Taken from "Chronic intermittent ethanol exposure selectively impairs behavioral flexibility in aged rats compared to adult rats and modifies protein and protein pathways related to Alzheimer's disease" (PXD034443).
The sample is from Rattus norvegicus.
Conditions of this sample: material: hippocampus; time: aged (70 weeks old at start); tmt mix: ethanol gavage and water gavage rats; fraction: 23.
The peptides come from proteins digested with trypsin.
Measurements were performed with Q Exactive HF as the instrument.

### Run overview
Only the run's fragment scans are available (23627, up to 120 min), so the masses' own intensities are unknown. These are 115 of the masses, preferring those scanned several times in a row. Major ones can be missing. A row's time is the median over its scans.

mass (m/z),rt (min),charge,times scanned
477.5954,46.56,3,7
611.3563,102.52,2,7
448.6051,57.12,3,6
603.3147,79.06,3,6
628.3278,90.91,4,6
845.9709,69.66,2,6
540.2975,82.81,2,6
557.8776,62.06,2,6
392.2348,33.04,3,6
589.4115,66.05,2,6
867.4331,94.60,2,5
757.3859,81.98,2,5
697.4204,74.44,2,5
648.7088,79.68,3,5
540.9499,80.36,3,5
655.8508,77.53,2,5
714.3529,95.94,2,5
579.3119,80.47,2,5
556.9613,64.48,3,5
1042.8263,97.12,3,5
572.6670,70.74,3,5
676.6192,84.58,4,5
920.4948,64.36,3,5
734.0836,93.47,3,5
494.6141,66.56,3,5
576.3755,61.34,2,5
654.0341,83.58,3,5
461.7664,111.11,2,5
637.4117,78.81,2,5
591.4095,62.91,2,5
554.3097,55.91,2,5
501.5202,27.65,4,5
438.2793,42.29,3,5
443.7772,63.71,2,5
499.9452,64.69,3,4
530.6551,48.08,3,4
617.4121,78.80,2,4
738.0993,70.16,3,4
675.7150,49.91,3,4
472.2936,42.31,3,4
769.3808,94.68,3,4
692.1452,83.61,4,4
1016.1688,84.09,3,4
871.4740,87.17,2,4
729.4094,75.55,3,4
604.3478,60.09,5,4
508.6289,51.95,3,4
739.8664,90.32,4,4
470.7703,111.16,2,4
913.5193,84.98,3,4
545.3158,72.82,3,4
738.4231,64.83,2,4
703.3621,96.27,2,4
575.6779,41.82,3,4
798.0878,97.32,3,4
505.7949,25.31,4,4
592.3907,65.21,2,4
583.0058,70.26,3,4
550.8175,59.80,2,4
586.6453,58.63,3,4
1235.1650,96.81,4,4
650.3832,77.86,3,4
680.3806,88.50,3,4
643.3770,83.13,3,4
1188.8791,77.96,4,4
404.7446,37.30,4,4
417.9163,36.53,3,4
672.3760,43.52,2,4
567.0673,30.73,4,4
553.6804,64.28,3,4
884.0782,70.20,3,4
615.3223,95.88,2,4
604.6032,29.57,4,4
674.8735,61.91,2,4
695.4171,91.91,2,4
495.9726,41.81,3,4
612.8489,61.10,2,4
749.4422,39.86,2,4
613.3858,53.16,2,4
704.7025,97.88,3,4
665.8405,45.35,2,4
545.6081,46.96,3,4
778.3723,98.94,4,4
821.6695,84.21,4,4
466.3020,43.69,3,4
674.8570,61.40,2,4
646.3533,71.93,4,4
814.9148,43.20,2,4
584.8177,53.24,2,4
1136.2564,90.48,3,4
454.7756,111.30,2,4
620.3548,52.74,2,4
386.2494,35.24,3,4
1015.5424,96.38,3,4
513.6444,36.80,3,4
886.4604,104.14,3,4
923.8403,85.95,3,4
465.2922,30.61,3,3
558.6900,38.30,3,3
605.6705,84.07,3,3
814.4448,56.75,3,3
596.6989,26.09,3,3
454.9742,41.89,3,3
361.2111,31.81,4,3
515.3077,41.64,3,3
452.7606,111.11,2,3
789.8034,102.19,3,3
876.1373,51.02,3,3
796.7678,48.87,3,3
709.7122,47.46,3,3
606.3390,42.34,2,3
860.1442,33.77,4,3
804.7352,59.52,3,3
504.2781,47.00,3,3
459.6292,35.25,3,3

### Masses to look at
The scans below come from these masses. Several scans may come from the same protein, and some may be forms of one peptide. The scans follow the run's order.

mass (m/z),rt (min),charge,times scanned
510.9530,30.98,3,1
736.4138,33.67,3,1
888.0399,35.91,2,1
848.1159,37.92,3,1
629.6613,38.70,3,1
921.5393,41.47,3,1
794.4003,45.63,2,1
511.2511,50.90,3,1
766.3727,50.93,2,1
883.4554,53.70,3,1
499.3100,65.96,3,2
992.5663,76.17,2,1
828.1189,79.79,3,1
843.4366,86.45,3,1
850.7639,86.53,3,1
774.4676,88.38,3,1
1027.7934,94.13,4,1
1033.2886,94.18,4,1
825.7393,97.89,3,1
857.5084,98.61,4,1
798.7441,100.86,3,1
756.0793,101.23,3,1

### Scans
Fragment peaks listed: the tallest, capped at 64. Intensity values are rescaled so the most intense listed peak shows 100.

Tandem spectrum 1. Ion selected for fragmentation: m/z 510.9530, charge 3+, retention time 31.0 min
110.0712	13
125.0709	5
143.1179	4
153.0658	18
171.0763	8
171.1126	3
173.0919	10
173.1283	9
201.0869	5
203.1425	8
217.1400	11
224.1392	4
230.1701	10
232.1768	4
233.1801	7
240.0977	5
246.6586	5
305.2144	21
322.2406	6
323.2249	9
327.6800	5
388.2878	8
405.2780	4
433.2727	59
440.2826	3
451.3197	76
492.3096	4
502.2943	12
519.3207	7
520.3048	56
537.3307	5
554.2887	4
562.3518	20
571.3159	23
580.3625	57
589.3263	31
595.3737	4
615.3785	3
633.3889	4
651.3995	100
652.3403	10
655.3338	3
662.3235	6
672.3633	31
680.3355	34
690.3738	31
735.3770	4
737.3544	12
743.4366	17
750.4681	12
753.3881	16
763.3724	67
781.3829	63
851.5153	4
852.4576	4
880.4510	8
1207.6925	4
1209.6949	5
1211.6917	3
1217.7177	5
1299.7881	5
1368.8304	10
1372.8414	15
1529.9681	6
Peaks accounted for: y1+ 451.3197 | y2+ 580.3625 | y3+ 651.3995 | y4+ 750.4681 | y5+ 851.5153 | b1+ 433.2727 | b2+ 520.3048 | b3+ 680.3355 | b4+ 781.3829 | b5+ 880.4510 | y2-H2O+ 562.3518 | y3-H2O+ 633.3889 | b2-H2O+ 502.2943 | b3-H2O+ 662.3235 | b4-H2O+ 763.3724 | a1+ 405.2780 | a2+ 492.3096 | a3+ 652.3403 | a4+ 753.3881 | a5+ 852.4576 | int VA-CO 143.1179 | int VA 171.1126 | int AE-CO 173.0919 | int AE 201.0869 | whole tag 305.2144
Proposed sequence: [TMTpro]-QSC[Carbamidomethyl]TVAEK[TMTpro] (0.99)
Source protein: Importin 4 (Predicted), isoform CRA_b (Ipo4, A6KH24)

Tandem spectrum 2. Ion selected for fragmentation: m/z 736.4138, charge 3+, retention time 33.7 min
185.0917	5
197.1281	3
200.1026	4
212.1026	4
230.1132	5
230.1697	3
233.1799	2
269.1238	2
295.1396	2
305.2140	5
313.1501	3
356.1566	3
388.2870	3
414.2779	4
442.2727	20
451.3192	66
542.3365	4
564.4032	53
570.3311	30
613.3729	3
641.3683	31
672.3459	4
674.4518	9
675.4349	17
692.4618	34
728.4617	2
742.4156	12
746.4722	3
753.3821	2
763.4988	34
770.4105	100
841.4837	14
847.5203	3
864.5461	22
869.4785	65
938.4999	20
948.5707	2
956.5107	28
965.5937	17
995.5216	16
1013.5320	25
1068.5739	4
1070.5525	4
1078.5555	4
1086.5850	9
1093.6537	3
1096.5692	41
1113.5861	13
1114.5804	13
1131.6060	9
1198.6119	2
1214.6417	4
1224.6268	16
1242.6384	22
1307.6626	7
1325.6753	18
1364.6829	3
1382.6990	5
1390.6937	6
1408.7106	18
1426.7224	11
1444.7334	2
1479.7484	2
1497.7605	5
Peaks accounted for: y1+ 451.3192 | y2+ 564.4032 | y3+ 692.4618 | y4+ 763.4988 | y5+ 864.5461 | y6+ 965.5937 | y7+ 1093.6537 | b1+ 442.2727 | b2+ 570.3311 | b3+ 641.3683 | b4+ 770.4105 | b5+ 869.4785 | b6+ 956.5107 | b7+ 1013.5320 | b8+ 1114.5804 | b9+ 1242.6384 | b10++ 672.3459 | b11+ 1444.7334 | y3-H2O+ 674.4518 | y3-NH3+ 675.4349 | y4-NH3+ 746.4722 | y5-NH3+ 847.5203 | y6-NH3+ 948.5707 | b4-NH3+ 753.3821 | b6-H2O+ 938.4999 | b7-H2O+ 995.5216 | b8-H2O+ 1096.5692 | b9-H2O+ 1224.6268 | b10-H2O+ 1325.6753 | b11-H2O+ 1426.7224 | b12-H2O+ 1497.7605 | a1+ 414.2779 | a2+ 542.3365 | a3+ 613.3729 | a4+ 742.4156 | a5+ 841.4837 | a8+ 1086.5850 | a9+ 1214.6417 | int QA 200.1026 | int TQ-H2O 212.1026 | int TQ 230.1132 | whole tag 305.2140
Proposed sequence: [TMTpro]-HQAEVSGTQTTAQLK[TMTpro] (0.99)
Source protein: Neuronal cell adhesion molecule (Nrcam, P97686)

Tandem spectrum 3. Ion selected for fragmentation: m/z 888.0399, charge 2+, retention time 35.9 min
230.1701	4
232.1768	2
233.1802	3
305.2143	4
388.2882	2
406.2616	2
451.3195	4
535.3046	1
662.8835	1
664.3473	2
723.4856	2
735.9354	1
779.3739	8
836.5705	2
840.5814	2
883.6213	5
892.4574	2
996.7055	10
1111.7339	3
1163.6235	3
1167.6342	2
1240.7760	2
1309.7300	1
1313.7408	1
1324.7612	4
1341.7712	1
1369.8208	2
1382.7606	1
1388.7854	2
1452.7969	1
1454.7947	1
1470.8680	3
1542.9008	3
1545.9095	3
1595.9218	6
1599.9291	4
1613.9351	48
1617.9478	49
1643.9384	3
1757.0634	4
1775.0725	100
Peaks accounted for: y1+ 451.3195 | y2+ 883.6213 | y3+ 996.7055 | y4+ 1111.7339 | y5+ 1240.7760 | y6+ 1369.8208 | b1+ 406.2616 | b2+ 535.3046 | b3+ 664.3473 | b4+ 779.3739 | b5+ 892.4574 | b6+ 1324.7612 | b6++ 662.8835 | precursor+ 1775.0725 | whole tag 305.2143
Proposed sequence: [TMTpro]-TEEDIK[TMTpro]K[TMTpro] (0.50); alternatively [TMTpro]-TEEDLK[TMTpro]K[TMTpro] (0.50)
Source protein: Growth arrest-specific protein 7 (Gas7, A0A8I5ZM72) (or a close relative)

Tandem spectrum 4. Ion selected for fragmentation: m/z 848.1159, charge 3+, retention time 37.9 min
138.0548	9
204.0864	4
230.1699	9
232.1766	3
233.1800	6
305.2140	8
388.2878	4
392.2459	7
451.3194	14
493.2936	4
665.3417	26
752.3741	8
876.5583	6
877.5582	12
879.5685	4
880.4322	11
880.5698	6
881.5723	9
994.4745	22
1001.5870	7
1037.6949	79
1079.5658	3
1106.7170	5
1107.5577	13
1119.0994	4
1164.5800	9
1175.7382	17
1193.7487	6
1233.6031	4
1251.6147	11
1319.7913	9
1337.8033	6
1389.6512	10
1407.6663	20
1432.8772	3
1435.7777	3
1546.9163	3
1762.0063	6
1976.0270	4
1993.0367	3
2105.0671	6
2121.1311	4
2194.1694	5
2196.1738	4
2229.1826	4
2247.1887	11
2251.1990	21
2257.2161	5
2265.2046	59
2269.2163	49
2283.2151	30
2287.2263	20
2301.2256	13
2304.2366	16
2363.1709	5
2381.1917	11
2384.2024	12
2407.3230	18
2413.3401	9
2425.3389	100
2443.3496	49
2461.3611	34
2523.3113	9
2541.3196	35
Peaks accounted for: y1+ 451.3194 | y4+ 1037.6949 | y8+ 1435.7777 | y13+ 1993.0367 | b1+ 392.2459 | b2+ 493.2936 | b4+ 665.3417 | b5+ 752.3741 | b6+ 880.4322 | b7+ 994.4745 | b8+ 1107.5577 | b9+ 1164.5800 | b10+ 1251.6147 | y5-H3PO4+ 1106.7170 | y6-H3PO4+ 1193.7487 | y8-H3PO4+ 1337.8033 | b10-H2O+ 1233.6031 | b12-H3PO4+ 1407.6663 | a8+ 1079.5658 | whole tag 305.2140
Proposed sequence: [TMTpro]-STGDSQNLGSSS[Phospho]PGK[TMTpro]K[TMTpro] (0.98)
Source protein: Growth arrest-specific protein 7 (Gas7, A0A8I5ZM72)

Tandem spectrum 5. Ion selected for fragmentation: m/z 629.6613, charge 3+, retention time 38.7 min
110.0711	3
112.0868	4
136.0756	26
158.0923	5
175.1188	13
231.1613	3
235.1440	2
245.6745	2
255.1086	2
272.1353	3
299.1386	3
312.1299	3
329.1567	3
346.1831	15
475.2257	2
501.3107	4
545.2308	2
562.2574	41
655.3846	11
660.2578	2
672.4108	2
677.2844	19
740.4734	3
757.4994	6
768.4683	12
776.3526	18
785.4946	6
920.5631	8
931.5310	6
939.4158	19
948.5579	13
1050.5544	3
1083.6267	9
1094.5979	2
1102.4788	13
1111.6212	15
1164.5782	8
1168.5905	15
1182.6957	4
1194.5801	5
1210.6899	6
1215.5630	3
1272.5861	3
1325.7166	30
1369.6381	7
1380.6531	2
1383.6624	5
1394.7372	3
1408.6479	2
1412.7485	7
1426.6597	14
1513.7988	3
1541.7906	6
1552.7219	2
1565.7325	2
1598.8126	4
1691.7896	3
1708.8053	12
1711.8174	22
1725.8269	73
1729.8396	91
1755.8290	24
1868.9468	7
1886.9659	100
Peaks accounted for: y1+ 175.1188 | y3+ 346.1831 | y4+ 475.2257 | y5+ 562.2574 | y6+ 677.2844 | y7+ 776.3526 | y8+ 939.4158 | y9+ 1102.4788 | y10+ 1215.5630 | y11+ 1272.5861 | y12+ 1369.6381 | y13+ 1426.6597 | b1++ 231.1613 | b4+ 672.4108 | b5+ 785.4946 | b6+ 948.5579 | b7+ 1111.6212 | b8+ 1210.6899 | b9+ 1325.7166 | b10+ 1412.7485 | b11+ 1541.7906 | b12+ 1598.8126 | y1-NH3+ 158.0923 | y2-NH3+ 272.1353 | y3-NH3+ 329.1567 | y5-NH3+ 545.2308 | y6-NH3+ 660.2578 | y13-H2O+ 1408.6479 | b2-NH3+ 501.3107 | b4-NH3+ 655.3846 | b5-NH3+ 768.4683 | b6-NH3+ 931.5310 | b7-NH3+ 1094.5979 | b10-H2O+ 1394.7372 | a5+ 757.4994 | a6+ 920.5631 | a7+ 1083.6267 | a8+ 1182.6957 | a11+ 1513.7988 | precursor+ 1886.9659 | imm R-NH3 112.0868 | imm Y 136.0756
Proposed sequence: [TMTpro]-RGPGLYYVDSEGNR (0.99)
Source protein: Proteasome subunit beta type-5 (Psmb5, P28075)

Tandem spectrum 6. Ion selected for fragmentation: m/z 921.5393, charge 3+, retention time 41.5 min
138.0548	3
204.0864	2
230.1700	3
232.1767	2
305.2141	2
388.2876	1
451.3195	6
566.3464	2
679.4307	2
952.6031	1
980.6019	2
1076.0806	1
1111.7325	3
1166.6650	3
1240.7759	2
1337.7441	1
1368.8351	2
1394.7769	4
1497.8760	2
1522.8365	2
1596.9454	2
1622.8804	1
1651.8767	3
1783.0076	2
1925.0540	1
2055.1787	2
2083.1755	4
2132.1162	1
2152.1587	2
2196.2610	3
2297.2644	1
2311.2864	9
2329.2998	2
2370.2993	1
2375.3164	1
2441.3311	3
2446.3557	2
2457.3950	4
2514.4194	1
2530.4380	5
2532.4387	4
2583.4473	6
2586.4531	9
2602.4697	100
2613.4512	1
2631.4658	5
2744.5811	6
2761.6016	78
Peaks accounted for: y1+ 451.3195 | y2+ 566.3464 | y3+ 679.4307 | y4+ 1111.7325 | y5+ 1240.7759 | y6+ 1368.8351 | y7+ 1497.8760 | y8+ 1596.9454 | y10+ 1783.0076 | b3+ 980.6019 | b5+ 1166.6650 | b7+ 1394.7769 | b8+ 1522.8365 | b9+ 1651.8767 | a3+ 952.6031 | whole tag 305.2141
Proposed sequence: [TMTpro]-NEK[TMTpro]GEVEQEK[TMTpro]LDK[TMTpro] (0.90)
Source protein: Plasma membrane calcium-transporting ATPase 4 (Atp2b4, Q64542)

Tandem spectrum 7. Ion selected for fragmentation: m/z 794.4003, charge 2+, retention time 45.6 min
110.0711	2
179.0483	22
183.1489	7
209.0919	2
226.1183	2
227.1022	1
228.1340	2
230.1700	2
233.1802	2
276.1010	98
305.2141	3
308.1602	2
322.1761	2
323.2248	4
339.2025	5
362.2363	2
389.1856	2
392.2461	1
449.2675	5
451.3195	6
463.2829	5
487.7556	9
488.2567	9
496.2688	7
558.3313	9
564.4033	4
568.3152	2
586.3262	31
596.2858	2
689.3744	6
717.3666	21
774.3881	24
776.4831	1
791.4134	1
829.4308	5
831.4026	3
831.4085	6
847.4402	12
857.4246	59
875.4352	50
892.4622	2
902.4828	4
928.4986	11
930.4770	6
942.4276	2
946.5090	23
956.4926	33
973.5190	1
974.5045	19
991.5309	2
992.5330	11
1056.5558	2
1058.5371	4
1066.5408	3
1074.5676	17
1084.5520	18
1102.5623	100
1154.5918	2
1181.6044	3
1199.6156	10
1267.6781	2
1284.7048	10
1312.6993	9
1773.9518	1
Peaks accounted for: y1+ 179.0483 | y2+ 276.1010 | y3+ 389.1856 | b1+ 362.2363 | b2+ 449.2675 | b3+ 586.3262 | b4+ 717.3666 | b5+ 774.3881 | b6+ 875.4352 | b7+ 974.5045 | b7++ 487.7556 | b8+ 1102.5623 | b9+ 1199.6156 | b10+ 1312.6993 | b3-H2O+ 568.3152 | b6-H2O+ 857.4246 | b7-H2O+ 956.4926 | b8-H2O+ 1084.5520 | b9-H2O+ 1181.6044 | a3+ 558.3313 | a4+ 689.3744 | a6+ 847.4402 | a7+ 946.5090 | a8+ 1074.5676 | a10+ 1284.7048 | int QP 226.1183 | int VQ 228.1340 | int QPI 339.2025 | imm H 110.0711 | whole tag 305.2141 | b7++ iso1 488.2567
Proposed sequence: [TMTpro]-GSHMGTVQPIPC[Carbamidomethyl] (0.99)
Source protein: Family with sequence similarity 120 member A (Fam120a, D4AB03)

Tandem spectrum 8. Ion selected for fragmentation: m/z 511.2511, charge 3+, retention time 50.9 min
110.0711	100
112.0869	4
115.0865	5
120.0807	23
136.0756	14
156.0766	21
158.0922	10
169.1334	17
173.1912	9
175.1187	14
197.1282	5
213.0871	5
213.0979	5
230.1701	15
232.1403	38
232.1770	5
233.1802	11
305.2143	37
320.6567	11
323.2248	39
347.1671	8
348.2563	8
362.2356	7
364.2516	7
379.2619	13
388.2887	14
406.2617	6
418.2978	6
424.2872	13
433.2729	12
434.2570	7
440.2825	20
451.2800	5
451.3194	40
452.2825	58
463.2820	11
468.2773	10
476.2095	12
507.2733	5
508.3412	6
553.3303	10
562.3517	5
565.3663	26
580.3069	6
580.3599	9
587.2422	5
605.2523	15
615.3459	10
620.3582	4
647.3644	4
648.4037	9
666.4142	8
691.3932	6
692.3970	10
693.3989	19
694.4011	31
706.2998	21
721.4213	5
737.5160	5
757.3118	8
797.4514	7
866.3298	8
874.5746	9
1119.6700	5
Peaks accounted for: y1+ 175.1187 | y2+ 232.1403 | y3+ 347.1671 | y4+ 476.2095 | y5+ 605.2523 | y6+ 706.2998 | y7+ 866.3298 | b1+ 452.2825 | b2+ 565.3663 | b3+ 666.4142 | y1-NH3+ 158.0922 | y5-H2O+ 587.2422 | b3-H2O+ 648.4037 | a1+ 424.2872 | imm R-NH3 112.0869 | imm F 120.0807 | whole tag 305.2143
Proposed sequence: [TMTpro]-FLTC[Carbamidomethyl]TEEDGR (0.99)
Source protein: Phytanoyl-CoA hydroxylase-interacting protein-like (Phyhipl, Q6AYN4)

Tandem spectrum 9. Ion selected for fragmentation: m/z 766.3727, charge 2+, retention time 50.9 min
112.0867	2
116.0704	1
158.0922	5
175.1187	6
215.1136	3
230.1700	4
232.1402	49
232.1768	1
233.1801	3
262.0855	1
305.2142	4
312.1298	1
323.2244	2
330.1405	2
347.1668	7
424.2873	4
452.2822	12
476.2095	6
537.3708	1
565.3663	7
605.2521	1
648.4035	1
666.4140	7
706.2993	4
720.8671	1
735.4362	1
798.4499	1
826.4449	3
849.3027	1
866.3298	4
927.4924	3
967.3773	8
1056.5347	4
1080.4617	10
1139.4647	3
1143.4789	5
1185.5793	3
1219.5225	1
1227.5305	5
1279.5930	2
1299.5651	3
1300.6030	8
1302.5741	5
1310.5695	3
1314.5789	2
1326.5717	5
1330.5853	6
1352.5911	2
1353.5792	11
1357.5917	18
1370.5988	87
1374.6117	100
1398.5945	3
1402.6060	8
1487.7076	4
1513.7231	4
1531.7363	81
Same neutral mass as scan 8, at another charge and at about the same time. Recurring here: scan 8's b3+, y1+, y2+, y3+, y4+, y5+, y6+ and y7+.
Peaks accounted for: y1+ 175.1187 | y2+ 232.1402 | y3+ 347.1668 | y4+ 476.2095 | y5+ 605.2521 | y6+ 706.2993 | y7+ 866.3298 | y8+ 967.3773 | y9+ 1080.4617 | b1+ 452.2822 | b2+ 565.3663 | b3+ 666.4140 | b4+ 826.4449 | b5+ 927.4924 | b6+ 1056.5347 | b7+ 1185.5793 | b8+ 1300.6030 | y1-NH3+ 158.0922 | y2-NH3+ 215.1136 | y3-NH3+ 330.1405 | y7-NH3+ 849.3027 | b3-H2O+ 648.4035 | a1+ 424.2873 | a2+ 537.3708 | a4+ 798.4499 | precursor+ 1531.7363 | imm R-NH3 112.0867 | whole tag 305.2142
Proposed sequence: [TMTpro]-FLTC[Carbamidomethyl]TEEDGR (0.99)
Source protein: Phytanoyl-CoA hydroxylase-interacting protein-like (Phyhipl, Q6AYN4)

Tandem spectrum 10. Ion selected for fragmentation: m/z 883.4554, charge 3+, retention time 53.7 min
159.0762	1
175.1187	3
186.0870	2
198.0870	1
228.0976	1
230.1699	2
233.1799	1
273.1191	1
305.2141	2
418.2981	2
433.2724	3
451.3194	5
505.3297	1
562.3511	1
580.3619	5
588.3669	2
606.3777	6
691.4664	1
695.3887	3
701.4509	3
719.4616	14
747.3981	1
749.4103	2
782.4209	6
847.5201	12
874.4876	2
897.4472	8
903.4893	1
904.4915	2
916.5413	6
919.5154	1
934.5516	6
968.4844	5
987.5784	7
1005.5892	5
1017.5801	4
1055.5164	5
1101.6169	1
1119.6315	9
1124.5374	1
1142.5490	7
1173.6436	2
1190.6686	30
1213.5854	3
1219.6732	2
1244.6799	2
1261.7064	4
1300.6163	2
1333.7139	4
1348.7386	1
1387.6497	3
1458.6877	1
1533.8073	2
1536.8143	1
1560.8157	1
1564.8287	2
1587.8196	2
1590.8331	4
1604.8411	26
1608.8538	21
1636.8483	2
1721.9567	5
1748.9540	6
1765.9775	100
Peaks accounted for: y1+ 451.3194 | y2+ 580.3619 | y3+ 695.3887 | y4+ 782.4209 | y5+ 897.4472 | y6+ 968.4844 | y7+ 1055.5164 | y8+ 1142.5490 | y9+ 1213.5854 | y10+ 1300.6163 | y11+ 1387.6497 | y12+ 1458.6877 | b1+ 418.2981 | b2+ 505.3297 | b3+ 606.3777 | b4+ 719.4616 | b5+ 847.5201 | b6+ 934.5516 | b7+ 1005.5892 | b8+ 1119.6315 | b9+ 1190.6686 | b10+ 1261.7064 | b11+ 1348.7386 | y2-H2O+ 562.3511 | y8-H2O+ 1124.5374 | b3-H2O+ 588.3669 | b4-H2O+ 701.4509 | b6-H2O+ 916.5413 | b7-H2O+ 987.5784 | b8-H2O+ 1101.6169 | b9-NH3+ 1173.6436 | b10-NH3+ 1244.6799 | a4+ 691.4664 | int SA 159.0762 | int AN 186.0870 | int SAN 273.1191 | whole tag 305.2141
Proposed sequence: [TMTpro]-LSTIQSANAASSASSADSDEK[TMTpro] (0.99)
Source protein: Short transient receptor potential channel 4 (Trpc4, O35119)

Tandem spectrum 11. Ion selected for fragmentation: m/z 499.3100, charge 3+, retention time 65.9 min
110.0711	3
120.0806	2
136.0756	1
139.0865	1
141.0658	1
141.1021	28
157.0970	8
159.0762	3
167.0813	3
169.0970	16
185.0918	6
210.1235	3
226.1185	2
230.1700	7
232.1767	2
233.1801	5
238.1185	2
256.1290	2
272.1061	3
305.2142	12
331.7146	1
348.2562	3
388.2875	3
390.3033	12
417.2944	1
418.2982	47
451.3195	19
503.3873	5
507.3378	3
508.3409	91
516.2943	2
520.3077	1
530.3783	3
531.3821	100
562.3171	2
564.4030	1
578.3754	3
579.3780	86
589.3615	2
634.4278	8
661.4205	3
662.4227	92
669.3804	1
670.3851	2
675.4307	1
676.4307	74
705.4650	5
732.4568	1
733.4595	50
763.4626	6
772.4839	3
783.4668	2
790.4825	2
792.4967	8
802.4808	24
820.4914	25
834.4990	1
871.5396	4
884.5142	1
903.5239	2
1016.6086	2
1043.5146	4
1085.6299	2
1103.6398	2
Peaks accounted for: y1+ 451.3195 | y2+ 508.3409 | y3+ 579.3780 | y4+ 676.4307 | y5+ 763.4626 | y6+ 834.4990 | b1+ 418.2982 | b2+ 531.3821 | b3+ 662.4227 | b4+ 733.4595 | b5+ 820.4914 | b5-H2O+ 802.4808 | a1+ 390.3033 | a2+ 503.3873 | a3+ 634.4278 | a4+ 705.4650 | a5+ 792.4967 | int AS-H2O 141.0658 | int PA-CO 141.1021 | int SP-CO 157.0970 | int AS 159.0762 | int SP-H2O 167.0813 | int PA 169.0970 | int SP 185.0918 | int PAG 226.1185 | int ASP-H2O 238.1185 | int ASP 256.1290 | whole tag 305.2142
Proposed sequence: [TMTpro]-LLMASPAGK[TMTpro] (0.99)
Source protein: Importin 4 (Predicted), isoform CRA_b (Ipo4, A6KH24)

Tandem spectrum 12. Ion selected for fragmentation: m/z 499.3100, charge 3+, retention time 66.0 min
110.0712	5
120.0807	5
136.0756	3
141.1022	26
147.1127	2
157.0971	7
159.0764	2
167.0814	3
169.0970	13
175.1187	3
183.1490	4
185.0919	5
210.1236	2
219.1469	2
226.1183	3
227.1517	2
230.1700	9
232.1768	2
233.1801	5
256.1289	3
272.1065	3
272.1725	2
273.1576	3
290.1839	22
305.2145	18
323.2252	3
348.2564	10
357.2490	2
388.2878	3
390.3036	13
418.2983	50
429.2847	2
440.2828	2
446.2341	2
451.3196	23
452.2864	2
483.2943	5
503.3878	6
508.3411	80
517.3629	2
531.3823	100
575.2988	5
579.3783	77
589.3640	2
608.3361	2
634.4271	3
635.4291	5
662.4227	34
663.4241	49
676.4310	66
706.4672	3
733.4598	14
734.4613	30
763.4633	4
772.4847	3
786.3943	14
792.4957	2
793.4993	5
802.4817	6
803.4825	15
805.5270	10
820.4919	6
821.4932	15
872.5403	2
Same precursor as scan 11 and at about the same time. Shared peaks include that scan's b3+, b4+, b5+, y1+, y2+, y3+, y4+ and y5+.
Peaks accounted for: y1+ 451.3196 | y2+ 508.3411 | y3+ 579.3783 | y4+ 676.4310 | y5+ 763.4633 | b1+ 418.2983 | b2+ 531.3823 | b3+ 662.4227 | b4+ 733.4598 | b5+ 820.4919 | b5-H2O+ 802.4817 | a1+ 390.3036 | a2+ 503.3878 | a3+ 634.4271 | a5+ 792.4957 | int PA-CO 141.1022 | int SP-CO 157.0971 | int AS 159.0764 | int SP-H2O 167.0814 | int PA 169.0970 | int SP 185.0919 | int PAG 226.1183 | int ASP 256.1289 | whole tag 305.2145
Proposed sequence: [TMTpro]-LLMASPAGK[TMTpro] (0.99)
Source protein: Importin 4 (Predicted), isoform CRA_b (Ipo4, A6KH24)

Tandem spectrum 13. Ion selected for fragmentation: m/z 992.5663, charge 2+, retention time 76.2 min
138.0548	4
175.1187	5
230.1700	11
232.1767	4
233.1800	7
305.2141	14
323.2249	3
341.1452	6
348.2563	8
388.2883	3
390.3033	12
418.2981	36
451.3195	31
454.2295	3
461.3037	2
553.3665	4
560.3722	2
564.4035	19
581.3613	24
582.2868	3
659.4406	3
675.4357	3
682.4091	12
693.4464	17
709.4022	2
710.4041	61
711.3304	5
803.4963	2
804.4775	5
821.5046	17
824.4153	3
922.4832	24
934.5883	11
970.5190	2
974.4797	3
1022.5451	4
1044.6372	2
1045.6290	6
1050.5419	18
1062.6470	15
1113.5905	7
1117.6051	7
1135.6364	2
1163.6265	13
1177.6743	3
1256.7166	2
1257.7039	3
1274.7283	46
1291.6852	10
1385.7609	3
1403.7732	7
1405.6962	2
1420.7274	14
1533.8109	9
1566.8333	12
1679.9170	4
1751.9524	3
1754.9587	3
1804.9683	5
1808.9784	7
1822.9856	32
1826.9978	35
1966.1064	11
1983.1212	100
Peaks accounted for: y1+ 451.3195 | y2+ 564.4035 | y3+ 693.4464 | y4+ 821.5046 | y5+ 934.5883 | y6+ 1062.6470 | y7+ 1177.6743 | y8+ 1274.7283 | y9+ 1403.7732 | y10+ 1566.8333 | b1+ 418.2981 | b2+ 581.3613 | b3+ 710.4041 | b5+ 922.4832 | b6+ 1050.5419 | b7+ 1163.6265 | b8+ 1291.6852 | b9+ 1420.7274 | b10+ 1533.8109 | y3-H2O+ 675.4357 | y4-H2O+ 803.4963 | y4-NH3+ 804.4775 | y6-H2O+ 1044.6372 | y6-NH3+ 1045.6290 | y8-H2O+ 1256.7166 | y8-NH3+ 1257.7039 | y9-H2O+ 1385.7609 | a1+ 390.3033 | a2+ 553.3665 | a3+ 682.4091 | a6+ 1022.5451 | a7+ 1135.6364 | int PDQ 341.1452 | int PDQL 454.2295 | int PDQLQ 582.2868 | int PDQLQE 711.3304 | whole tag 305.2141
Proposed sequence: [TMTpro]-LYEPDQLQELK[TMTpro] (0.99)
Source protein: Family with sequence similarity 120 member A (Fam120a, D4AB03)

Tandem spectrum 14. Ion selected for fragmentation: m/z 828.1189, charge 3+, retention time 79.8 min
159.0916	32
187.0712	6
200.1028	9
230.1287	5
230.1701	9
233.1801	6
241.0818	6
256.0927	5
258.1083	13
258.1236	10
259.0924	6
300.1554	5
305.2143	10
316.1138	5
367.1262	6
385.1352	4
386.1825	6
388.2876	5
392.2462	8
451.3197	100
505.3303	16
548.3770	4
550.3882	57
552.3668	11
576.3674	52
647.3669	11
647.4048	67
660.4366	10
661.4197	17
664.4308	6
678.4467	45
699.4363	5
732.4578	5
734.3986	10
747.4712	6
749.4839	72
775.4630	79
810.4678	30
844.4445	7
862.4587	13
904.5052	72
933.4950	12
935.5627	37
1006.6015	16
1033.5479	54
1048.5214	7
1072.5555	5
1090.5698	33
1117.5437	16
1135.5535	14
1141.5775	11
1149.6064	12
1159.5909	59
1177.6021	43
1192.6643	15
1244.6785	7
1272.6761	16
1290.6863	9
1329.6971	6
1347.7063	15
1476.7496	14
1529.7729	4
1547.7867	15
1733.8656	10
Peaks accounted for: y1+ 451.3197 | y2+ 550.3882 | y3+ 678.4467 | y4+ 749.4839 | y5+ 935.5627 | y6+ 1006.6015 | y8+ 1192.6643 | b1+ 392.2462 | b2+ 505.3303 | b3+ 576.3674 | b4+ 647.4048 | b5+ 775.4630 | b6+ 904.5052 | b7+ 1033.5479 | b8+ 1090.5698 | b9+ 1177.6021 | b10+ 1290.6863 | b11+ 1347.7063 | b12+ 1476.7496 | b13+ 1547.7867 | b14+ 1733.8656 | y3-H2O+ 660.4366 | y3-NH3+ 661.4197 | y4-NH3+ 732.4578 | b8-H2O+ 1072.5555 | b9-H2O+ 1159.5909 | b10-H2O+ 1272.6761 | b11-H2O+ 1329.6971 | b13-H2O+ 1529.7729 | a3+ 548.3770 | a5+ 747.4712 | a9+ 1149.6064 | int EG 187.0712 | int AQ 200.1028 | int AW-CO 230.1287 | int EE-H2O 241.0818 | int QE 258.1083 | int AW 258.1236 | int EE 259.0924 | int LGE 300.1554 | int EEG 316.1138 | int WAQ 386.1825 | imm W 159.0916 | whole tag 305.2143
Proposed sequence: [TMTpro]-SLAAQEEGSLGEAWAQVK[TMTpro] (0.99)
Source protein: Growth arrest-specific protein 7 (Gas7, A0A8I5ZM72)

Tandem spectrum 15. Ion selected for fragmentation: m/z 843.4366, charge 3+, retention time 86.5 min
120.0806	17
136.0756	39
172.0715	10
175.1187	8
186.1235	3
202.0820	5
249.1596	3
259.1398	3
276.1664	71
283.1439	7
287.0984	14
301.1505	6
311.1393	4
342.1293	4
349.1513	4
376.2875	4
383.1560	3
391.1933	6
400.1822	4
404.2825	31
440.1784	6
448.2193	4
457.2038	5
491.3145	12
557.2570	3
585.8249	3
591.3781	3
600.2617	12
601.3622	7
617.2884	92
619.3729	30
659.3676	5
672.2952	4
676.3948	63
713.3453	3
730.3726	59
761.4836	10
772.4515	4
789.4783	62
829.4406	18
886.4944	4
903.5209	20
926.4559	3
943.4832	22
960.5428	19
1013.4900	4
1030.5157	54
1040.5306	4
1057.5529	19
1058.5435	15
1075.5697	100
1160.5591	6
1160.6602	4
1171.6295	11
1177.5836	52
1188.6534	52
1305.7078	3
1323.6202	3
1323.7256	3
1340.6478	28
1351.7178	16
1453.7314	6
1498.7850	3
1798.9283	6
Peaks accounted for: y1+ 175.1187 | y2+ 276.1664 | y3+ 391.1933 | y5+ 617.2884 | y6+ 730.3726 | y7+ 829.4406 | y8+ 943.4832 | y9+ 1030.5157 | y10+ 1177.5836 | y11+ 1340.6478 | y12+ 1453.7314 | b1+ 404.2825 | b2+ 491.3145 | b3+ 619.3729 | b4+ 676.3948 | b5+ 789.4783 | b6+ 903.5209 | b7+ 960.5428 | b8+ 1075.5697 | b9+ 1188.6534 | b10+ 1351.7178 | b11+ 1498.7850 | b14+ 1798.9283 | y2-NH3+ 259.1398 | y5-NH3+ 600.2617 | y6-NH3+ 713.3453 | y8-NH3+ 926.4559 | y9-NH3+ 1013.4900 | y10-NH3+ 1160.5591 | y11-NH3+ 1323.6202 | b3-H2O+ 601.3622 | b4-NH3+ 659.3676 | b5-NH3+ 772.4515 | b6-NH3+ 886.4944 | b8-H2O+ 1057.5529 | b8-NH3+ 1058.5435 | b9-NH3+ 1171.6295 | a1+ 376.2875 | a3+ 591.3781 | a5+ 761.4836 | a9+ 1160.6602 | a10+ 1323.7256 | int NG 172.0715 | int SN 202.0820 | int YF-CO 283.1439 | int NGD 287.0984 | int SNV 301.1505 | int YF 311.1393 | int PED 342.1293 | int FSN 349.1513 | int LNGD 400.1822 | int FSNV 448.2193 | imm F 120.0806 | imm Y 136.0756
Proposed sequence: [TMTpro]-VSQGLNGDLYFSNVLPEDTR (0.99)
Source protein: Neuronal cell adhesion molecule (Nrcam, P97686)

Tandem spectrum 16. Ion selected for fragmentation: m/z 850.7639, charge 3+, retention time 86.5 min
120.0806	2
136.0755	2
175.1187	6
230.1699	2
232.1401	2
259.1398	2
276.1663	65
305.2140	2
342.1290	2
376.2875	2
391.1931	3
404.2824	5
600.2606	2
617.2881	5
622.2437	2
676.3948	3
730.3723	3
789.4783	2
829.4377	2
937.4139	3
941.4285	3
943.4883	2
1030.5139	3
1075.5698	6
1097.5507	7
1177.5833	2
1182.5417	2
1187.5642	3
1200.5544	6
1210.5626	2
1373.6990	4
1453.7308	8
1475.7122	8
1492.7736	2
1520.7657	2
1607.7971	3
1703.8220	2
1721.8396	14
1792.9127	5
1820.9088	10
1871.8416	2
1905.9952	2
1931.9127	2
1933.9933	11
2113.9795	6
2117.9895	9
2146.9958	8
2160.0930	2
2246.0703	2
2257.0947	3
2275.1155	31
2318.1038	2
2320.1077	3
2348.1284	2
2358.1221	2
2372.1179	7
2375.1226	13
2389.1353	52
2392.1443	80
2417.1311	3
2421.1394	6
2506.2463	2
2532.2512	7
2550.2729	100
Relative to scan 15, this peptide measures about 21.98 Da heavier. The peaks in common include scan 15's y3+, y5+, y6+, y7+, y8+, y9+, y10+ and y12+. Shifted by that mass: that scan's b8+ to 1097.5507, b10+ to 1373.6990, b11+ to 1520.7657, b14+ to 1820.9088.
Peaks accounted for: y1+ 175.1187 | y2+ 276.1663 | y3+ 391.1931 | y5+ 617.2881 | y6+ 730.3723 | y7+ 829.4377 | y8+ 943.4883 | y9+ 1030.5139 | y10+ 1177.5833 | y12+ 1453.7308 | y17+ 1931.9127 | y19+ 2146.9958 | b1+ 404.2824 | b4+ 676.3948 | b5+ 789.4783 | b8+ 1097.5507 | b10+ 1373.6990 | b11+ 1520.7657 | b12+ 1607.7971 | b13+ 1721.8396 | b14+ 1820.9088 | b15+ 1933.9933 | b17+ 2160.0930 | b18+ 2275.1155 | y2-NH3+ 259.1398 | y5-NH3+ 600.2606 | b13-H2O+ 1703.8220 | b18-H2O+ 2257.0947 | a1+ 376.2875 | a11+ 1492.7736 | a14+ 1792.9127 | a15+ 1905.9952 | precursor+ 2550.2729 | int PED 342.1290 | imm F 120.0806 | imm Y 136.0755 | whole tag 305.2140
Proposed sequence: [TMTpro]-VSQGLNGDLYFSNVLPEDTR with a sodium ion in place of a proton (+21.982 Da) (unlocalised) (0.90)
Source protein: Neuronal cell adhesion molecule (Nrcam, P97686)

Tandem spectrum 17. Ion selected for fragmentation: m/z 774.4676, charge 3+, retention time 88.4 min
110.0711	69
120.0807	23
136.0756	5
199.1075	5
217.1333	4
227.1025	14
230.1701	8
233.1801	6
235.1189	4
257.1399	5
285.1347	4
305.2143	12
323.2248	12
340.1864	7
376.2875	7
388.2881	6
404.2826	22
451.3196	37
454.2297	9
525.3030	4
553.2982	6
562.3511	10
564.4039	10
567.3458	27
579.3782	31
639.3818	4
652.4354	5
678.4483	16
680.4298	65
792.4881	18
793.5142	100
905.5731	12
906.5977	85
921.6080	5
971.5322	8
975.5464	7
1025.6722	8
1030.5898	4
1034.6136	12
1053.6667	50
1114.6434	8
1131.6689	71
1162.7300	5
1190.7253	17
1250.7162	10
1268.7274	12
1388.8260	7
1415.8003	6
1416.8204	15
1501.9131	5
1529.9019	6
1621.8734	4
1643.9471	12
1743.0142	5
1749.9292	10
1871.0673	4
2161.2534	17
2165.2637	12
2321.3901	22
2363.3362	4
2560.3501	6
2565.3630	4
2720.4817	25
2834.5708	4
Peaks accounted for: y1+ 451.3196 | y2+ 579.3782 | y3+ 678.4483 | y4+ 792.4881 | y5+ 905.5731 | y6+ 1034.6136 | y7+ 1131.6689 | y8+ 1268.7274 | y9+ 1415.8003 | b1+ 404.2826 | b2+ 567.3458 | b3+ 680.4298 | b4+ 793.5142 | b5+ 906.5977 | b6+ 1053.6667 | b7+ 1190.7253 | b9+ 1416.8204 | b10+ 1529.9019 | b11+ 1643.9471 | b12+ 1743.0142 | b13+ 1871.0673 | y2-NH3+ 562.3511 | y7-NH3+ 1114.6434 | y8-H2O+ 1250.7162 | a1+ 376.2875 | a3+ 652.4354 | a6+ 1025.6722 | a7+ 1162.7300 | a9+ 1388.8260 | a10+ 1501.9131 | precursor+ 2321.3901 | int PE-CO 199.1075 | int PE 227.1025 | int HP 235.1189 | int FH-CO 257.1399 | int FH 285.1347 | int PEL 340.1864 | int PELN 454.2297 | int PELNV 553.2982 | imm H 110.0711 | imm F 120.0807 | imm Y 136.0756 | whole tag 305.2143
Proposed sequence: [TMTpro]-VYIIIFHPELNVQK[TMTpro] (0.99)
Source protein: Metabotropic glutamate receptor 7 (Grm7, P35400)

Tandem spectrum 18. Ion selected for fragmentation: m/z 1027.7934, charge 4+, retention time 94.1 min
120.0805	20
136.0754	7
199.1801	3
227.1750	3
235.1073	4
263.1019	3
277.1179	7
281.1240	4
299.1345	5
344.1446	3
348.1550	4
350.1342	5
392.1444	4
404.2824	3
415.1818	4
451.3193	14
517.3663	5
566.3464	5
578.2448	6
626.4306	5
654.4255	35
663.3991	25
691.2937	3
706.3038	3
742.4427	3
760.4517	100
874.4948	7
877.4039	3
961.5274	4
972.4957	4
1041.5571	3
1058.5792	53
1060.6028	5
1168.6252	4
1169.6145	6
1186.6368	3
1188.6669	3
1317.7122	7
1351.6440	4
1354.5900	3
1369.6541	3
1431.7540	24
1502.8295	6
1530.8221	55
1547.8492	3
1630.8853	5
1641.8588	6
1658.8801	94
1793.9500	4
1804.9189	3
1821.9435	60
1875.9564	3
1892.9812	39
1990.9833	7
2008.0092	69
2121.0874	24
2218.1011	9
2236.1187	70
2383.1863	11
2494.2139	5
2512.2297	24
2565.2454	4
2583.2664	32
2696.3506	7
Peaks accounted for: y1+ 451.3193 | y2+ 566.3464 | y3+ 663.3991 | y4+ 760.4517 | y5+ 874.4948 | y6+ 961.5274 | y7+ 1058.5792 | y8+ 1186.6368 | b1+ 404.2824 | b2+ 517.3663 | b3+ 654.4255 | b7+ 1060.6028 | b8+ 1188.6669 | b9+ 1317.7122 | b10+ 1431.7540 | b11+ 1530.8221 | b12+ 1658.8801 | b13+ 1821.9435 | b14+ 1892.9812 | b15+ 2008.0092 | b16+ 2121.0874 | b17+ 2236.1187 | b18+ 2383.1863 | b19+ 2512.2297 | b20+ 2583.2664 | b21+ 2696.3506 | y4-H2O+ 742.4427 | y7-NH3+ 1041.5571 | y8-H2O+ 1168.6252 | y8-NH3+ 1169.6145 | b12-NH3+ 1641.8588 | b13-NH3+ 1804.9189 | b14-NH3+ 1875.9564 | b15-NH3+ 1990.9833 | b17-H2O+ 2218.1011 | b19-H2O+ 2494.2139 | b20-H2O+ 2565.2454 | a3+ 626.4306 | a11+ 1502.8295 | a12+ 1630.8853 | a13+ 1793.9500 | int IL-CO 199.1801 | int IL 227.1750 | int YA 235.1073 | int DF 263.1019 | int FE 277.1179 | int PSN-H2O 281.1240 | int PSN 299.1345 | int DLD 344.1446 | int FEA 348.1550 | int YAD 350.1342 | int DFE 392.1444 | int ADLD 415.1818 | imm F 120.0805 | imm Y 136.0754
Proposed sequence: [TMTpro]-VLHPPPDQENVQYADLDFEAILLQPSNPPDK[TMTpro] (0.99)
Source protein: Acylamino-acid-releasing enzyme (Apeh, P13676)

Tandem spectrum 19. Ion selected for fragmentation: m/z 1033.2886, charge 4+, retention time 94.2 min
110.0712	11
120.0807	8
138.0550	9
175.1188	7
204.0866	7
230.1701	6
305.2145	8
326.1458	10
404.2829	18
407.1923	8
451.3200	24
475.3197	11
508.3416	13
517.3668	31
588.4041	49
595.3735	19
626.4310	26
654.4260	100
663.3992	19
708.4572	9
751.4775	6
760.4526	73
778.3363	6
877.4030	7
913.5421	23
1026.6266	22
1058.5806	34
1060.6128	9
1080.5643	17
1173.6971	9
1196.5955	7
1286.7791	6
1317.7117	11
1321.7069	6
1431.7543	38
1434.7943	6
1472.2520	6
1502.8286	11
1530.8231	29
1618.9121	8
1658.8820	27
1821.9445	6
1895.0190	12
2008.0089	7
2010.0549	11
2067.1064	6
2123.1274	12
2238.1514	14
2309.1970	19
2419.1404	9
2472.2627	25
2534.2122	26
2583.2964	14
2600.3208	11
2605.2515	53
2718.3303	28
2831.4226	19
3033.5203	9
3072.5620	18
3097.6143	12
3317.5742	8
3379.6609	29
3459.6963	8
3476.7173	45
Relative to scan 18, this peptide measures about 21.98 Da heavier. Shared peaks include scan 18's b11+, b12+, b13+, b15+, y1+, y3+, y4+ and y7+. Moved by the same mass: that scan's b19+ to 2534.2122, b20+ to 2605.2515, b21+ to 2718.3303.
Peaks accounted for: y1+ 451.3200 | y3+ 663.3992 | y4+ 760.4526 | y7+ 1058.5806 | y14+ 1895.0190 | y15+ 2010.0549 | y16+ 2123.1274 | y17+ 2238.1514 | y18+ 2309.1970 | y19+ 2472.2627 | y20+ 2600.3208 | y27+ 3379.6609 | y28+ 3476.7173 | b1+ 404.2829 | b2+ 517.3668 | b3+ 654.4260 | b4+ 751.4775 | b7+ 1060.6128 | b9+ 1317.7117 | b10+ 1431.7543 | b11+ 1530.8231 | b12+ 1658.8820 | b13+ 1821.9445 | b15+ 2008.0089 | b19+ 2534.2122 | b20+ 2605.2515 | b21+ 2718.3303 | b22+ 2831.4226 | b24+ 3072.5620 | y20-NH3+ 2583.2964 | y28-NH3+ 3459.6963 | a3+ 626.4310 | a11+ 1502.8286 | int PPPD 407.1923 | imm H 110.0712 | imm F 120.0807 | whole tag 305.2145
Proposed sequence: [TMTpro]-VLHPPPDQENVQYADLDFEAILLQPSNPPDK[TMTpro] and a sodium ion in place of a proton (+21.982 Da), position not fixed by the fragments (0.90)
Source protein: Acylamino-acid-releasing enzyme (Apeh, P13676)

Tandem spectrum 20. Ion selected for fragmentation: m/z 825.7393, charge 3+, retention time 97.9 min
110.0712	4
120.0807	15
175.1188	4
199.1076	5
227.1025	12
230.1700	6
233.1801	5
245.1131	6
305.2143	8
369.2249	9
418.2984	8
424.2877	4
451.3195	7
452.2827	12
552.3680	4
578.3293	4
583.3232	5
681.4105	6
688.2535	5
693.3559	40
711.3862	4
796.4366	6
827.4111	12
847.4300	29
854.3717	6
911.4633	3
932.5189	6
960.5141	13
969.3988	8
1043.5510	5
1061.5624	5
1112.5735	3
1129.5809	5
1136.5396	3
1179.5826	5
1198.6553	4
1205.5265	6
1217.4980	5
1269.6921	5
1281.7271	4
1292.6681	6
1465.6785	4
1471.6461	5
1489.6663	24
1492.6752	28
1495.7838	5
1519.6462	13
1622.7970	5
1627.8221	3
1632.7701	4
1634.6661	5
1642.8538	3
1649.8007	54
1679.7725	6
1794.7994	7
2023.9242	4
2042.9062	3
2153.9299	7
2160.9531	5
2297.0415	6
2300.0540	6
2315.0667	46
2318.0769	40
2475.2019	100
Peaks accounted for: none
Proposed sequence: no reliable match

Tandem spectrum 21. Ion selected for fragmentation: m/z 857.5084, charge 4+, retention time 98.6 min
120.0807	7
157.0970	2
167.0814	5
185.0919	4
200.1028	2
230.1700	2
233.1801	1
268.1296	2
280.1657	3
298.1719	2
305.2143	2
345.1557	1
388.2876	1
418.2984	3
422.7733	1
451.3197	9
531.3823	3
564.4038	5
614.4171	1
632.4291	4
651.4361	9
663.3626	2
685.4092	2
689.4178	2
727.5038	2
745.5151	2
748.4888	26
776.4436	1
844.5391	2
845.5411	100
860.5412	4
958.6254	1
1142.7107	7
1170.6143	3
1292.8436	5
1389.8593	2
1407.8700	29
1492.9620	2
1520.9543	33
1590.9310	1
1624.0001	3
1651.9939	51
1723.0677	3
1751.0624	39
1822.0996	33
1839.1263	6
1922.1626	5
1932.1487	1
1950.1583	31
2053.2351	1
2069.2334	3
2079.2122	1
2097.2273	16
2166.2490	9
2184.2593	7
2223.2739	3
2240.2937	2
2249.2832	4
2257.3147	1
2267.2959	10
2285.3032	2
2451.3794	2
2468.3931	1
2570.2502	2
Peaks accounted for: y1+ 451.3197 | y2+ 564.4038 | y3+ 651.4361 | y4+ 748.4888 | y5+ 845.5411 | y6+ 958.6254 | y8+ 1142.7107 | b1+ 418.2984 | b2+ 531.3823 | b3+ 632.4291 | b4+ 745.5151 | b5+ 860.5412 | b6+ 1292.8436 | b7+ 1407.8700 | b8+ 1520.9543 | b9+ 1651.9939 | b10+ 1751.0624 | b11+ 1822.0996 | b12+ 1950.1583 | b13+ 2097.2273 | b14+ 2184.2593 | b15+ 2285.3032 | b3-H2O+ 614.4171 | b4-H2O+ 727.5038 | b7-H2O+ 1389.8593 | b12-H2O+ 1932.1487 | b13-H2O+ 2079.2122 | b14-H2O+ 2166.2490 | b15-H2O+ 2267.2959 | b17-H2O+ 2451.3794 | a8+ 1492.9620 | a9+ 1624.0001 | a10+ 1723.0677 | a12+ 1922.1626 | a13+ 2069.2334 | a15+ 2257.3147 | int PS-CO 157.0970 | int PS-H2O 167.0814 | int PS 185.0919 | int AQ 200.1028 | int DK[TMTpro]D 663.3626 | int IDK[TMTpro]D 776.4436 | imm F 120.0807 | whole tag 305.2143
Proposed sequence: [TMTpro]-LLTIDK[TMTpro]DLMVAQFSTPSLPPSLK[TMTpro] (0.99)
Source protein: Acylamino-acid-releasing enzyme (Apeh, P13676)

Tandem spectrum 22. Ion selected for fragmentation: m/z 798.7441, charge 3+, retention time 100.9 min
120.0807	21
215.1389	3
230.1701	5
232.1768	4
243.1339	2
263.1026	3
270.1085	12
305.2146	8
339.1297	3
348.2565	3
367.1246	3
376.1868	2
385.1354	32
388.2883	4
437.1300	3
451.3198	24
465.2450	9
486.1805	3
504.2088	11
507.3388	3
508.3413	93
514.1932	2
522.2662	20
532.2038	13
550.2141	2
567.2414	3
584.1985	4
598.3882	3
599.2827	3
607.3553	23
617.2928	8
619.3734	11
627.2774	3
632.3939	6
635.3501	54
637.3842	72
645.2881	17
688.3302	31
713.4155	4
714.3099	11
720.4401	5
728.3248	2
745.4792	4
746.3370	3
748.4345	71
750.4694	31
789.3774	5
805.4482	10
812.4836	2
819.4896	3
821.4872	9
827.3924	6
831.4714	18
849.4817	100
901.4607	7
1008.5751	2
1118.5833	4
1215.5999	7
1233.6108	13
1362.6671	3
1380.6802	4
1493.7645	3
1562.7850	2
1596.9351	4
Peaks accounted for: y1+ 451.3198 | y2+ 508.3413 | y3+ 637.3842 | y4+ 750.4694 | y5+ 901.4607 | b1+ 465.2450 | b2+ 522.2662 | b3+ 635.3501 | b4+ 748.4345 | b5+ 849.4817 | b8+ 1118.5833 | b9+ 1233.6108 | b10+ 1380.6802 | b11+ 1493.7645 | y3-H2O+ 619.3734 | b5-H2O+ 831.4714 | b9-H2O+ 1215.5999 | b10-H2O+ 1362.6671 | a3+ 607.3553 | a4+ 720.4401 | a5+ 821.4872 | int LT 215.1389 | int LE 243.1339 | int DF 263.1026 | int PGD 270.1085 | int DFL 376.1868 | int PGDD 385.1354 | int PGDDF 532.2038 | int PGDDFL 645.2881 | imm F 120.0807 | whole tag 305.2146
Proposed sequence: [TMTpro]-C[Carbamidomethyl]GILTPGDDFLC[Trioxidation]LEGK[TMTpro] (0.90)
Source protein: Plasma membrane calcium-transporting ATPase 4 (Atp2b4, Q64542)

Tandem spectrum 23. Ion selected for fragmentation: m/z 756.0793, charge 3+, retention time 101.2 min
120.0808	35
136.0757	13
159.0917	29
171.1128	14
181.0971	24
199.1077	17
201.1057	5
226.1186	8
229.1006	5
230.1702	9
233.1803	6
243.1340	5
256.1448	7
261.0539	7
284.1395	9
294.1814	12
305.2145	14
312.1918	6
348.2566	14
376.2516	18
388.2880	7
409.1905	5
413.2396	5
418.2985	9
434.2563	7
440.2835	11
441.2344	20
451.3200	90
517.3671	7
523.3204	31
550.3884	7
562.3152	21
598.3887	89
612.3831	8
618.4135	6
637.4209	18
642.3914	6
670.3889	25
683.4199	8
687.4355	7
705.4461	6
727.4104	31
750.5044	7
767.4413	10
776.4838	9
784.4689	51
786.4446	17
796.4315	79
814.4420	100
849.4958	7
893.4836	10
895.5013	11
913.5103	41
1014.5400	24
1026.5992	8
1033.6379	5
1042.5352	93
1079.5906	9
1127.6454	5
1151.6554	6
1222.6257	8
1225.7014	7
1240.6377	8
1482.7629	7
Peaks accounted for: y1+ 451.3200 | y2+ 598.3887 | y3+ 784.4689 | y4+ 913.5103 | y5+ 1026.5992 | y6+ 1127.6454 | b1+ 376.2516 | b2+ 523.3204 | b3+ 670.3889 | b4+ 727.4104 | b5+ 814.4420 | b7+ 1042.5352 | b9+ 1240.6377 | b11+ 1482.7629 | y3-NH3+ 767.4413 | y4-H2O+ 895.5013 | b5-H2O+ 796.4315 | b6-H2O+ 893.4836 | b9-H2O+ 1222.6257 | a1+ 348.2566 | a3+ 642.3914 | a5+ 786.4446 | a7+ 1014.5400 | int PT-CO 171.1128 | int PT-H2O 181.0971 | int PT 199.1077 | int PM-CO 201.1057 | int PM 229.1006 | int IE 243.1340 | int PTI-H2O 294.1814 | int PTI 312.1918 | int PTIE 441.2344 | imm F 120.0808 | imm W 159.0917 | whole tag 305.2145
Proposed sequence: [TMTpro]-AFFGSPMPTIEWFK[TMTpro] (0.99)
Source protein: Neuronal cell adhesion molecule (Nrcam, P97686)

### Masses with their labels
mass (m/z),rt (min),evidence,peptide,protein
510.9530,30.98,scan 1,[TMTpro]-QSC[Carbamidomethyl]TVAEK[TMTpro],Ipo4
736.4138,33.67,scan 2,[TMTpro]-HQAEVSGTQTTAQLK[TMTpro],Nrcam
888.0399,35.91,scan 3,[TMTpro]-TEEDIK[TMTpro]K[TMTpro] (I or L uncertain),Gas7 (or a close relative)
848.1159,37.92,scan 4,[TMTpro]-STGDSQNLGSSS[Phospho]PGK[TMTpro]K[TMTpro],Gas7
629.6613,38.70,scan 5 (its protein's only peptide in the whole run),[TMTpro]-RGPGLYYVDSEGNR,Psmb5 (rests on one peptide)
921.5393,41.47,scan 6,[TMTpro]-NEK[TMTpro]GEVEQEK[TMTpro]LDK[TMTpro],Atp2b4
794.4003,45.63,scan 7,[TMTpro]-GSHMGTVQPIPC[Carbamidomethyl],Fam120a
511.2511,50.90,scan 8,[TMTpro]-FLTC[Carbamidomethyl]TEEDGR,Phyhipl
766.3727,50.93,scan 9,[TMTpro]-FLTC[Carbamidomethyl]TEEDGR,Phyhipl
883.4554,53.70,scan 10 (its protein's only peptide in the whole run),[TMTpro]-LSTIQSANAASSASSADSDEK[TMTpro],Trpc4 (rests on one peptide)
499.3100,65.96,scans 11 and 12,[TMTpro]-LLMASPAGK[TMTpro],Ipo4
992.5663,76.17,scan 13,[TMTpro]-LYEPDQLQELK[TMTpro],Fam120a
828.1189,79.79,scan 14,[TMTpro]-SLAAQEEGSLGEAWAQVK[TMTpro],Gas7
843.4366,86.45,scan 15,[TMTpro]-VSQGLNGDLYFSNVLPEDTR,Nrcam
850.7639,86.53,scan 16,"[TMTpro]-VSQGLNGDLYFSNVLPEDTR and a sodium ion in place of a proton (+21.982 Da), position not fixed by the fragments",Nrcam
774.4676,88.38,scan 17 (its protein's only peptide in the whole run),[TMTpro]-VYIIIFHPELNVQK[TMTpro],Grm7 (rests on one peptide)
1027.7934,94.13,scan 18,[TMTpro]-VLHPPPDQENVQYADLDFEAILLQPSNPPDK[TMTpro],Apeh
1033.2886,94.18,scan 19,[TMTpro]-VLHPPPDQENVQYADLDFEAILLQPSNPPDK[TMTpro] with a sodium ion in place of a proton (+21.982 Da) (unlocalised),Apeh
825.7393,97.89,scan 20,unlabelled,-
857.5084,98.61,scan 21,[TMTpro]-LLTIDK[TMTpro]DLMVAQFSTPSLPPSLK[TMTpro],Apeh
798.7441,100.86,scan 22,[TMTpro]-C[Carbamidomethyl]GILTPGDDFLC[Trioxidation]LEGK[TMTpro],Atp2b4
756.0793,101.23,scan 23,[TMTpro]-AFFGSPMPTIEWFK[TMTpro],Nrcam

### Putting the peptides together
- Scans 1, 11 and 12: 2 peptides of Importin 4 (Predicted), isoform CRA_b (Ipo4, A6KH24). These scans cover residues 868-875 and 968-976 of its 1081 residues.
- Scans 2, 15, 16 and 23: 3 peptides of Neuronal cell adhesion molecule (Nrcam, P97686). These scans cover residues 194-213, 477-490 and 696-710 of its 1214 residues.
- Scans 3, 4 and 14: 3 peptides of Growth arrest-specific protein 7 (Gas7, A0A8I5ZM72). These scans cover residues 152-167, 262-279 and 365-371 of its 476 residues. 1 of the peptides could also come from a close relative.
- Scans 6 and 22: 2 peptides of Plasma membrane calcium-transporting ATPase 4 (Atp2b4, Q64542). These scans cover residues 710-725 and 733-745 of its 1203 residues.
- Scans 7 and 13: 2 peptides of Family with sequence similarity 120 member A (Fam120a, D4AB03). These scans cover residues 518-529 and 746-756 of its 1116 residues.
- Scans 18, 19 and 21: 2 peptides of Acylamino-acid-releasing enzyme (Apeh, P13676). These scans cover residues 412-434 and 467-497 of its 732 residues.